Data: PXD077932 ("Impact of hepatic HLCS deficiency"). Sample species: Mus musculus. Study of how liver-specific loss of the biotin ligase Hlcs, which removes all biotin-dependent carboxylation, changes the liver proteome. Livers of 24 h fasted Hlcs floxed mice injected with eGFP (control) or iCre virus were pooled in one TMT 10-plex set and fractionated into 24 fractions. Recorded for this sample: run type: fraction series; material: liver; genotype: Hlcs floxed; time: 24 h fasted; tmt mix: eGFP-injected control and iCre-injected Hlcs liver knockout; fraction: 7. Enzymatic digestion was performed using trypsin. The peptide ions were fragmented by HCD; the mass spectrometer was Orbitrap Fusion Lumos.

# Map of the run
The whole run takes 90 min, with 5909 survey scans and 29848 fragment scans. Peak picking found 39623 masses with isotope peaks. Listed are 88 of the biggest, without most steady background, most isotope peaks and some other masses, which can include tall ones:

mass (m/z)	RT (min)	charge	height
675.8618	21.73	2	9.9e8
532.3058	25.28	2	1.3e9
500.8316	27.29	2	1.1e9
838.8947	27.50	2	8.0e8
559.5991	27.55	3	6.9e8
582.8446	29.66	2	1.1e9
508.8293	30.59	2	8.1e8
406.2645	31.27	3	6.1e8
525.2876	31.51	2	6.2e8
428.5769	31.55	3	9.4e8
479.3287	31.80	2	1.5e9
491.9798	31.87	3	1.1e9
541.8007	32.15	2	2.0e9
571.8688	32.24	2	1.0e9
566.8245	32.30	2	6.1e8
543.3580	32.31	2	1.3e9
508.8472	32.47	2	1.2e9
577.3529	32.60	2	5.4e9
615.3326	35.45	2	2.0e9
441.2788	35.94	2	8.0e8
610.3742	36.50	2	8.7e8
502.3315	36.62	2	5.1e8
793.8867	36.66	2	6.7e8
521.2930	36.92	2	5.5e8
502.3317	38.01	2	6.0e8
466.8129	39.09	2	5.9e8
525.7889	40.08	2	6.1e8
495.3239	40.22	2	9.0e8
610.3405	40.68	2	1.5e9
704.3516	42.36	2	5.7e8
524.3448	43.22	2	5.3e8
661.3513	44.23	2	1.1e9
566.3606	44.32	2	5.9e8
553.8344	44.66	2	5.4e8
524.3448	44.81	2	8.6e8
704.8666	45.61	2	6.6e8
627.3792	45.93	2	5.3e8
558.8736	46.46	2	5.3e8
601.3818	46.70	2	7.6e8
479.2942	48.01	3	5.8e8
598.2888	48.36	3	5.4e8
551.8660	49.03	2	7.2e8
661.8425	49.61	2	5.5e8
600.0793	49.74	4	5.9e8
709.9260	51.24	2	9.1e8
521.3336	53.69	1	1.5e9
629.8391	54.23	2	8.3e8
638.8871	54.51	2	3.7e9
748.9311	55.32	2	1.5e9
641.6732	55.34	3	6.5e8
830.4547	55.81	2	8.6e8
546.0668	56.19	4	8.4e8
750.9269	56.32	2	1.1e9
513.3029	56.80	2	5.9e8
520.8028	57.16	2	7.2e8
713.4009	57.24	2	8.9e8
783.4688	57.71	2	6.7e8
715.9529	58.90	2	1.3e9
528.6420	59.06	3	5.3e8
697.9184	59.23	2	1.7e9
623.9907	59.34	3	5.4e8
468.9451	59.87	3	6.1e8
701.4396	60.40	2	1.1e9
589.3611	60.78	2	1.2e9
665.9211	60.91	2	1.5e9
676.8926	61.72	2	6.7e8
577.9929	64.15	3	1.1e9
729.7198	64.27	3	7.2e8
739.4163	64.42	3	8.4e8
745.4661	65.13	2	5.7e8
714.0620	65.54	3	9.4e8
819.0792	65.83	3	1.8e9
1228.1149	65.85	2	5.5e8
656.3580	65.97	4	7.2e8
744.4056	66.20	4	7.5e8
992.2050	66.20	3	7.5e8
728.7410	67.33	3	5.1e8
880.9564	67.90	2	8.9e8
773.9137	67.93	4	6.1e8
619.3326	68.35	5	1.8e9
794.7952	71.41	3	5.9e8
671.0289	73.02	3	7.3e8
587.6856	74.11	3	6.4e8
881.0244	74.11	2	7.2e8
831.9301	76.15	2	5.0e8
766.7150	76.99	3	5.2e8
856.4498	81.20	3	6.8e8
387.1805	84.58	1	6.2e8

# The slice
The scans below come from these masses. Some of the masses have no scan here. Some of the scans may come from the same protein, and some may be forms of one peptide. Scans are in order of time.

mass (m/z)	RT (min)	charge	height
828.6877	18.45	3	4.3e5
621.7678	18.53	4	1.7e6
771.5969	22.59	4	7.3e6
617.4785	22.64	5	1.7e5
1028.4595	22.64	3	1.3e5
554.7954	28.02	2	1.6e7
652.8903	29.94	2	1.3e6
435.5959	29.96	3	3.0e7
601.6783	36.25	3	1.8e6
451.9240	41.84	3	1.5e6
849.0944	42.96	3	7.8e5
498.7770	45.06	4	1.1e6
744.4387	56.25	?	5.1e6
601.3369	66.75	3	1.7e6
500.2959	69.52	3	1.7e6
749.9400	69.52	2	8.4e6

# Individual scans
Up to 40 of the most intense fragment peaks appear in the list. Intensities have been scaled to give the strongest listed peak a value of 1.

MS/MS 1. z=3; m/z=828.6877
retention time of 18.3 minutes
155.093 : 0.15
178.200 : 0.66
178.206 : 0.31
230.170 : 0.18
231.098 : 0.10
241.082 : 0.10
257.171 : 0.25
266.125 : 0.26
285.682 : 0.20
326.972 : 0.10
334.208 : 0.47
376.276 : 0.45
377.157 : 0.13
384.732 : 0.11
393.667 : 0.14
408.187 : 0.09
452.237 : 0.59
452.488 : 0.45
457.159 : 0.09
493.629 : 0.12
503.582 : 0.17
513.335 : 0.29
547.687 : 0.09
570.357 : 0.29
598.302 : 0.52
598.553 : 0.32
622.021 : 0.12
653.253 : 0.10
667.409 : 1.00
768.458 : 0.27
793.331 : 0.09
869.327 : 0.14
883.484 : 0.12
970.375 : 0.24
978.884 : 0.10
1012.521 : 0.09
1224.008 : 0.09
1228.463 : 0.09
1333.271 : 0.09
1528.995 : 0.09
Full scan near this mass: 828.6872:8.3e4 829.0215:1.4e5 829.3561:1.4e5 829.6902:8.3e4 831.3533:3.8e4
Peak assignments:
* 376.276 = y1
* 513.335 = y2
* 257.171 = y2^2
* 570.357 = y3
* 285.682 = y3^2
* 667.409 = y4
* 334.208 = y4^2
* 768.458 = y5
* 384.732 = y5^2
* 883.484 = y6
* 1012.521 = y7
* 266.125 = b2
* 653.253 = b5
* 869.327 = b7
* 970.375 = b8
* 1228.463 = b10
* 377.157 = b3-H2O
* 231.098 = int(ET)
* 230.170 = whole tag
Leading candidate: HQEEESETEEDEEDTPGHK(tmt)
Estimated confidence: confident

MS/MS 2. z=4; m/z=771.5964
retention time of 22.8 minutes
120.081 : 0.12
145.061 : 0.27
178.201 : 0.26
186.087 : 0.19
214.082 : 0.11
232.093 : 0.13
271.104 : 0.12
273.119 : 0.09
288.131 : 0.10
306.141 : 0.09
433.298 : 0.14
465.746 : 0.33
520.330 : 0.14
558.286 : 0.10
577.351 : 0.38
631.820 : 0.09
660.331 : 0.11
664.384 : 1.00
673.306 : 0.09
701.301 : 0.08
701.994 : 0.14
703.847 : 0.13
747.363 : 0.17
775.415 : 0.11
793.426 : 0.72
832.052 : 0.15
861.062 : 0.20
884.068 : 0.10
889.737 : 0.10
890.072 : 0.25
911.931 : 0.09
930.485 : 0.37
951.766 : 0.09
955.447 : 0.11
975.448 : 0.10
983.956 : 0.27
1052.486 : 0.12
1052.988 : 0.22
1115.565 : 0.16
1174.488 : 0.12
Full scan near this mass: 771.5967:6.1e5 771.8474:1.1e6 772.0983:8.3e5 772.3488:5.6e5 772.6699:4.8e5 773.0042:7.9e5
Peak assignments:
* 433.298 = y2
* 520.330 = y3
* 577.351 = y4
* 664.384 = y5
* 793.426 = y6
* 930.485 = y7
* 465.746 = y7^2
* 1115.565 = y9
* 558.286 = y9^2
* 631.820 = y10^2
* 660.331 = y11^2
* 703.847 = y12^2
* 747.363 = y13^2
* 911.931 = y17^2
* 955.447 = y18^2
* 983.956 = y19^2
* 1052.486 = y20^2
* 701.994 = y20^3
* 889.737 = y26^3
* 145.061 = b2
* 232.093 = b3
* 1174.488 = b13
* 775.415 = y6-H2O
* 975.448 = y19-NH3^2
* 214.082 = b3-H2O
* 271.104 = b4-H2O
* 186.087 = int(GQ)
* 273.119 = int(SGQ)
* 120.081 = imm. F
* 890.072 = y26^3 iso1
* 1052.988 = y20^2 iso1
Leading candidate: SGSGQSSGFGQHGSGSGQSSGFGQHESGSGK(tmt)
Estimated confidence: confident

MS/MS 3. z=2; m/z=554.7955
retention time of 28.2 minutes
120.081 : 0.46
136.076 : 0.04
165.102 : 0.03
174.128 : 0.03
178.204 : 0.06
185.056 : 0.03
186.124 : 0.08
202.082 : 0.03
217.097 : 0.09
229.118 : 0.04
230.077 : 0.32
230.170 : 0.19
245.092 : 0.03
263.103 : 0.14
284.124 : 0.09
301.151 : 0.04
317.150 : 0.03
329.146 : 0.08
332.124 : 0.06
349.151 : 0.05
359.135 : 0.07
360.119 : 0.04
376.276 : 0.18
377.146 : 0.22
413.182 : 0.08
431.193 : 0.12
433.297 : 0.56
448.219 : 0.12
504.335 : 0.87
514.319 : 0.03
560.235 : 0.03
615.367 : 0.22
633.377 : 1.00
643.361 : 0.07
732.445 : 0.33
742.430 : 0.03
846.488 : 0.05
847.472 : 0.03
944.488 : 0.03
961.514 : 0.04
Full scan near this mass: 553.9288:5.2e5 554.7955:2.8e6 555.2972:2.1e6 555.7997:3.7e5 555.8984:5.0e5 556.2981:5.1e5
Peak assignments:
* 376.276 = y1
* 633.377 = y4
* 732.445 = y5
* 847.472 = y6
* 377.146 = b4
* 615.367 = y4-H2O
* 359.135 = b4-H2O
* 349.151 = a4
* 329.146 = int(GDVG)
* 120.081 = imm. F
* 230.170 = whole tag
Leading candidate: GFGDVGEAK(tmt)
Estimated confidence: fairly confident
Runners-up: GFGDVEGAK(tmt) [doubtful]
Two adjacent residues could be the other way round.

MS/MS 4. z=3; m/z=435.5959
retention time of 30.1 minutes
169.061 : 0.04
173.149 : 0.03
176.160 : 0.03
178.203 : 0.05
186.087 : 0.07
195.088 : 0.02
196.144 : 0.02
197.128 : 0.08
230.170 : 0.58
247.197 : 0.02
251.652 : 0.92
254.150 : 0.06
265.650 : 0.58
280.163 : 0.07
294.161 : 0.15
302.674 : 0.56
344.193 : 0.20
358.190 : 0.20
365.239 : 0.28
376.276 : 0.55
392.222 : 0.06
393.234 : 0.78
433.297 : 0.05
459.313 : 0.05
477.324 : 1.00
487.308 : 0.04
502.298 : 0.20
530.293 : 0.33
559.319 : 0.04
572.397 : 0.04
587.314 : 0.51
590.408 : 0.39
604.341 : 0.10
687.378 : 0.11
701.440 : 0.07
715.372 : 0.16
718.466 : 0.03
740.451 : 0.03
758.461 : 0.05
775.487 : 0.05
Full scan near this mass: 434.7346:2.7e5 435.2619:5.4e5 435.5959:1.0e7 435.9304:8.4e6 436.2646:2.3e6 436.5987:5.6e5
Peak assignments:
* 376.276 = y1
* 477.324 = y2
* 590.408 = y3
* 718.466 = y4
* 775.487 = y5
* 393.234 = b1
* 530.293 = b2
* 265.650 = b2^2
* 587.314 = b3
* 294.161 = b3^2
* 715.372 = b4
* 358.190 = b4^2
* 459.313 = y2-H2O
* 572.397 = y3-H2O
* 701.440 = y4-NH3
* 758.461 = y5-NH3
* 365.239 = a1
* 502.298 = a2
* 559.319 = a3
* 687.378 = a4
* 186.087 = int(GQ)
* 195.088 = int(HG)
* 230.170 = whole tag
Leading candidate: (tmt)-YHGQLTK(tmt)
Estimated confidence: confident

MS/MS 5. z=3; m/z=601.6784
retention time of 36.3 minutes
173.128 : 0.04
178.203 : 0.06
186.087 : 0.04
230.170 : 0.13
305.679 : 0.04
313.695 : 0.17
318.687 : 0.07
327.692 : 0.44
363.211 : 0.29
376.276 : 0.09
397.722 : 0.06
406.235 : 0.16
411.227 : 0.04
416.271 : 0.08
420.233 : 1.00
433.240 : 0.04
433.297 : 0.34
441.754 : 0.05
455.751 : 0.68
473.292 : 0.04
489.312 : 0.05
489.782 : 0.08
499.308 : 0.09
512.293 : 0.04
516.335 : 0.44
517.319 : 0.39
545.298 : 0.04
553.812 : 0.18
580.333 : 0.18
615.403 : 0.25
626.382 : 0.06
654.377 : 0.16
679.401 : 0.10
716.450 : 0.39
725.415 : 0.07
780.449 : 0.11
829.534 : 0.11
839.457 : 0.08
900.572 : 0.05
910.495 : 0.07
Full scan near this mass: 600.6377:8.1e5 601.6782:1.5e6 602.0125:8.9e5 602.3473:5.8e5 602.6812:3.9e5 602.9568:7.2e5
Peak assignments:
* 376.276 = y1
* 433.297 = y2
* 580.333 = y3
* 679.401 = y4
* 780.449 = y5
* 416.271 = b2
* 517.319 = b3
* 654.377 = b4
* 327.692 = b4^2
* 725.415 = b5
* 363.211 = b5^2
* 839.457 = b6
* 420.233 = b6^2
* 910.495 = b7
* 455.751 = b7^2
* 512.293 = b8^2
* 516.335 = y3-CH4SO
* 615.403 = y4-CH4SO
* 716.450 = y5-CH4SO
* 829.534 = y6-CH4SO
* 900.572 = y7-CH4SO
* 499.308 = b3-H2O
* 318.687 = b4-H2O^2
* 411.227 = b6-H2O^2
* 553.812 = b9-H2O^2
* 626.382 = a4
* 186.087 = int(AN)
* 230.170 = whole tag
Leading candidate: (tmt)-SVTHANALTVM(ox)GK(tmt)
Estimated confidence: confident

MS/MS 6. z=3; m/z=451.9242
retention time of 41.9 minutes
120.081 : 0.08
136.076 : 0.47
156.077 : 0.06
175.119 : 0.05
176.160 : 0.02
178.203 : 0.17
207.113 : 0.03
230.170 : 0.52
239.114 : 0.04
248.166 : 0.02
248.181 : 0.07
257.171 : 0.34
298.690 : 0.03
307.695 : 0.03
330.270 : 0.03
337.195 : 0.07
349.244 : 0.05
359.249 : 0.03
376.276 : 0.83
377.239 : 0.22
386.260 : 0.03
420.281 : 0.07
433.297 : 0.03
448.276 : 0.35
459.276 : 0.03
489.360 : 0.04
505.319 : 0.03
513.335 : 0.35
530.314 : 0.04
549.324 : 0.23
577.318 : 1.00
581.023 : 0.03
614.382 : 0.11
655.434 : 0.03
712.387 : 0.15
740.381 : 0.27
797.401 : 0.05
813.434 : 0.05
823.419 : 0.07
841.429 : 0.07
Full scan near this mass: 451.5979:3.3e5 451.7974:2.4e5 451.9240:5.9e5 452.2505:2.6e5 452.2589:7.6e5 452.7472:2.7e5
Peak assignments:
* 376.276 = y1
* 513.335 = y2
* 257.171 = y2^2
* 614.382 = y3
* 307.695 = y3^2
* 377.239 = b1
* 448.276 = b2
* 577.318 = b3
* 740.381 = b4
* 841.429 = b5
* 359.249 = y1-NH3
* 298.690 = y3-H2O^2
* 823.419 = b5-H2O
* 349.244 = a1
* 420.281 = a2
* 549.324 = a3
* 712.387 = a4
* 813.434 = a5
* 239.114 = int(TH)
* 120.081 = imm. F
* 136.076 = imm. Y
* 230.170 = whole tag
Leading candidate: (tmt)-FAEYTHK(tmt)
Estimated confidence: confident

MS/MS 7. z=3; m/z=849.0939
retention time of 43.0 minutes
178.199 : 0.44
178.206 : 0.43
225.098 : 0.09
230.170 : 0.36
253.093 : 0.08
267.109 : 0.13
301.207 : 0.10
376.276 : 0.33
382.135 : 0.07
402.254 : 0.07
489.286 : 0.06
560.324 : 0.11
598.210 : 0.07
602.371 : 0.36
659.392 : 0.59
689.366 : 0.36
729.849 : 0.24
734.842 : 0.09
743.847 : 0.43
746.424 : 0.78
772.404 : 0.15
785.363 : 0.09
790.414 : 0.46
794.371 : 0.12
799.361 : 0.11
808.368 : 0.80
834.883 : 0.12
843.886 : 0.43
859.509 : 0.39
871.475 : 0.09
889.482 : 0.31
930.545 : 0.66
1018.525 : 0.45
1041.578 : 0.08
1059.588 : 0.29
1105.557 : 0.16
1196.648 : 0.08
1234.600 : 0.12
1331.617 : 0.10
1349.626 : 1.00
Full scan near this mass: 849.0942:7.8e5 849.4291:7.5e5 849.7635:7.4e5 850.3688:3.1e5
Peak assignments:
* 376.276 = y1
* 602.371 = y3
* 659.392 = y4
* 746.424 = y5
* 859.509 = y6
* 930.545 = y7
* 1059.588 = y8
* 1196.648 = y9
* 301.207 = b1
* 402.254 = b2
* 489.286 = b3
* 560.324 = b4
* 689.366 = b5
* 790.414 = b6
* 889.482 = b7
* 1018.525 = b8
* 1105.557 = b9
* 1234.600 = b10
* 1349.626 = b11
* 743.847 = b12^2
* 808.368 = b13^2
* 843.886 = b14^2
* 1041.578 = y8-H2O
* 772.404 = b6-H2O
* 871.475 = b7-H2O
* 1331.617 = b11-H2O
* 734.842 = b12-H2O^2
* 799.361 = b13-H2O^2
* 834.883 = b14-H2O^2
* 225.098 = int(N(deam)H-CO)
* 253.093 = int(N(deam)H)
* 267.109 = int(HE)
* 382.135 = int(EN(deam)H)
* 230.170 = whole tag
Leading candidate: (tmt)-ATSAETVESEN(deam)HEALSGPEK(tmt)
Estimated confidence: confident

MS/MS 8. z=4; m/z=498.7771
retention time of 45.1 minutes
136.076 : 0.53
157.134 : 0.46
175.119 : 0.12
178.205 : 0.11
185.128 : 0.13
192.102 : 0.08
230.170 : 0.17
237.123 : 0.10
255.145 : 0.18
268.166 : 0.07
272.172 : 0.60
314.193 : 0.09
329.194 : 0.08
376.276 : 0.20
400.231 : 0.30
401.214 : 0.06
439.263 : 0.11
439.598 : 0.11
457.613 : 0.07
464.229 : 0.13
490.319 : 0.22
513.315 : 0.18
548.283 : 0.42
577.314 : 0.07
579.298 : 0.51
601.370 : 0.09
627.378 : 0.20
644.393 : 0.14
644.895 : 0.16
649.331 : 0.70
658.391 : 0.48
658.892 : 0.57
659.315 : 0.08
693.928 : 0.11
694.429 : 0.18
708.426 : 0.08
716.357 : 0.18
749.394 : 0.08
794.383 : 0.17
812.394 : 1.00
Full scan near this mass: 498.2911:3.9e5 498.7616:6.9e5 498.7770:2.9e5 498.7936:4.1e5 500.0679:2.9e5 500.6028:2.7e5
Peak assignments:
* 376.276 = y1
* 490.319 = y2
* 627.378 = y3
* 314.193 = y3^2
* 579.298 = b3
* 716.357 = b4
* 268.166 = int(PAV)
* 136.076 = imm. Y
* 230.170 = whole tag
Leading candidate: (tmt)-YADHPPAVWVHNK(tmt)
Estimated confidence: fairly confident

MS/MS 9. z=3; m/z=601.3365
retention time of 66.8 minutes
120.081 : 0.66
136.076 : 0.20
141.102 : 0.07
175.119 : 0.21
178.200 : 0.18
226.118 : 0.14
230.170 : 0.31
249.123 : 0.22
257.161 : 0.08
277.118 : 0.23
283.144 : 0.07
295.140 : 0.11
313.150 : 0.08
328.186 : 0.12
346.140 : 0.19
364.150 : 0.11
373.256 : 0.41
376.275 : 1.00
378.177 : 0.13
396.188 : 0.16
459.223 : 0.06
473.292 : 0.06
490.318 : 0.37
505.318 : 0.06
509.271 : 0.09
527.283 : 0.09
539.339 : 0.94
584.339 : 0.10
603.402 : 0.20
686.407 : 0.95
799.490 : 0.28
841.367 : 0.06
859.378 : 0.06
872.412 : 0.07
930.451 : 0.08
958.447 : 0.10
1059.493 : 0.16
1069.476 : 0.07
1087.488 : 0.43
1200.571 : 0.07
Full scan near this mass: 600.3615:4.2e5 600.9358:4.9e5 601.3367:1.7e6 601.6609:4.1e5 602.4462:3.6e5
Peak assignments:
* 376.275 = y1
* 539.339 = y2
* 686.407 = y3
* 799.490 = y4
* 277.118 = b2
* 364.150 = b3
* 346.140 = b3-H2O
* 459.223 = b4-H2O
* 872.412 = b9-H2O
* 249.123 = a2
* 226.118 = int(PAG)
* 313.150 = int(PAGS)
* 527.283 = int(PAGSTL)
* 120.081 = imm. F
* 136.076 = imm. Y
* 230.170 = whole tag
Leading candidate: FESLPAGSTLIFYK(tmt)
Estimated confidence: fairly confident

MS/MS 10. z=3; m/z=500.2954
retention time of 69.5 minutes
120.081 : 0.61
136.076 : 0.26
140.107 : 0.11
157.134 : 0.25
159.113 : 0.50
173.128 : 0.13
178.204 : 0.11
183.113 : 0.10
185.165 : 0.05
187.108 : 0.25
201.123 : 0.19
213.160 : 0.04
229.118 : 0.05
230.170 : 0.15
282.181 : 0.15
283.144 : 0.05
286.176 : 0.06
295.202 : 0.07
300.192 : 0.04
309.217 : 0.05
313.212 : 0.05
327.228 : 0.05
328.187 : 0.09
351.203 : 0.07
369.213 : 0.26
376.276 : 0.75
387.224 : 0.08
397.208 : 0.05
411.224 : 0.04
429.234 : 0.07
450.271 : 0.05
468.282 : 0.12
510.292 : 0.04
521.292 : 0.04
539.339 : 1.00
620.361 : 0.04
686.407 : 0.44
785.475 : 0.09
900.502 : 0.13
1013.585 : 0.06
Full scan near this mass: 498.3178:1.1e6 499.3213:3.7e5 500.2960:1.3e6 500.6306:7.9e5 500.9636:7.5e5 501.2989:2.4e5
Peak assignments:
* 376.276 = y1
* 539.339 = y2
* 686.407 = y3
* 785.475 = y4
* 900.502 = y5
* 1013.585 = y6
* 187.108 = b2
* 286.176 = b3
* 387.224 = b4
* 369.213 = b4-H2O
* 468.282 = b5-H2O
* 159.113 = a2
* 173.128 = int(VT-CO)
* 183.113 = int(VT-H2O)
* 185.165 = int(VI-CO)
* 201.123 = int(VT)
* 213.160 = int(VI)
* 229.118 = int(ID)
* 282.181 = int(VVT-H2O)
* 300.192 = int(VVT)
* 328.187 = int(VID)
* 429.234 = int(TVID)
* 120.081 = imm. F
* 136.076 = imm. Y
* 230.170 = whole tag
Leading candidate: SVVTVIDVFYK(tmt)
Estimated confidence: confident

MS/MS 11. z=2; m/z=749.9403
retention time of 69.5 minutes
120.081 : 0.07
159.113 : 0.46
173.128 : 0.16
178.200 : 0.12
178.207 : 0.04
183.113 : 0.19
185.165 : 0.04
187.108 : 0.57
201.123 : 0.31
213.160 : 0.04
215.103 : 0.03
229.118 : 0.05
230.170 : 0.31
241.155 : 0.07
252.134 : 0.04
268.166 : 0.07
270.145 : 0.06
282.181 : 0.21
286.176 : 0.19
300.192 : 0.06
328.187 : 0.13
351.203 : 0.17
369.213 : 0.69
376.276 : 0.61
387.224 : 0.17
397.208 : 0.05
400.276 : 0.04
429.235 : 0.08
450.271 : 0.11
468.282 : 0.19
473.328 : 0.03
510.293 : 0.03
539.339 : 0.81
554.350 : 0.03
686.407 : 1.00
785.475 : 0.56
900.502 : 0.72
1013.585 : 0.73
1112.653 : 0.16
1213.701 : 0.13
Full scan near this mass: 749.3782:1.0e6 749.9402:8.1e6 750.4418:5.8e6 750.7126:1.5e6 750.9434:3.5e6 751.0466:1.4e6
The same neutral mass as scan 10, at another charge and at about the same time. Shared peaks include scan 10's b3, b4, y1, y2, y3, y4, y5 and y6.
Peak assignments:
* 376.276 = y1
* 539.339 = y2
* 686.407 = y3
* 785.475 = y4
* 900.502 = y5
* 1013.585 = y6
* 1112.653 = y7
* 1213.701 = y8
* 187.108 = b2
* 286.176 = b3
* 387.224 = b4
* 268.166 = b3-H2O
* 369.213 = b4-H2O
* 468.282 = b5-H2O
* 159.113 = a2
* 173.128 = int(VT-CO)
* 183.113 = int(VT-H2O)
* 185.165 = int(VI-CO)
* 201.123 = int(VT)
* 213.160 = int(VI)
* 215.103 = int(DV)
* 229.118 = int(ID)
* 282.181 = int(VVT-H2O)
* 300.192 = int(VVT)
* 328.187 = int(VID)
* 429.235 = int(TVID)
* 120.081 = imm. F
* 230.170 = whole tag
Leading candidate: SVVTVIDVFYK(tmt)
Estimated confidence: confident

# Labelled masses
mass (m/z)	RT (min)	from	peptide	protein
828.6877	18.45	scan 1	HQEEESETEEDEEDTPGHK(tmt)	FLG2 of Homo sapiens, a contaminant
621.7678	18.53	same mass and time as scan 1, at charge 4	HQEEESETEEDEEDTPGHK(tmt)	FLG2 of Homo sapiens, a contaminant
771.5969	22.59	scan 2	SGSGQSSGFGQHGSGSGQSSGFGQHESGSGK(tmt)	FLG2 of Homo sapiens, a contaminant
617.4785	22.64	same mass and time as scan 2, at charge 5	SGSGQSSGFGQHGSGSGQSSGFGQHESGSGK(tmt)	FLG2 of Homo sapiens, a contaminant
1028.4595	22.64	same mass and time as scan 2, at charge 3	SGSGQSSGFGQHGSGSGQSSGFGQHESGSGK(tmt)	FLG2 of Homo sapiens, a contaminant
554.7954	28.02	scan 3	GFGDVGEAK(tmt)	Ubap2l
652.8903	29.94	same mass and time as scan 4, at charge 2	(tmt)-YHGQLTK(tmt)	Cpt2
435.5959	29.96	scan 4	(tmt)-YHGQLTK(tmt)	Cpt2
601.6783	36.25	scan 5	(tmt)-SVTHANALTVM(ox)GK(tmt)	Slc4a1
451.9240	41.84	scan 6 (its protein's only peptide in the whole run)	(tmt)-FAEYTHK(tmt)	Spg21 (rests on one peptide)
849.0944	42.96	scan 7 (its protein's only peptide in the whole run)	(tmt)-ATSAETVESEN(deam)HEALSGPEK(tmt)	Mindy1 (rests on one peptide)
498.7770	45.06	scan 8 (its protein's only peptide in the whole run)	(tmt)-YADHPPAVWVHNK(tmt)	Oxnad1 (rests on one peptide)
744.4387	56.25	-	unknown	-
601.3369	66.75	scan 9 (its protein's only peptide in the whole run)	FESLPAGSTLIFYK(tmt)	Tor1aip1 (or a close relative) (rests on one peptide)
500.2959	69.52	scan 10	SVVTVIDVFYK(tmt)	FLG2 of Homo sapiens, a contaminant
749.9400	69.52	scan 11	SVVTVIDVFYK(tmt)	FLG2 of Homo sapiens, a contaminant

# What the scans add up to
- Scans 1, 2, 10 and 11: 3 peptides of Filaggrin-2 (FLG2, Q5D862, Homo sapiens), a common contaminant. These scans cover residues 7-17, 108-126 and 953-983 of its 2391 residues.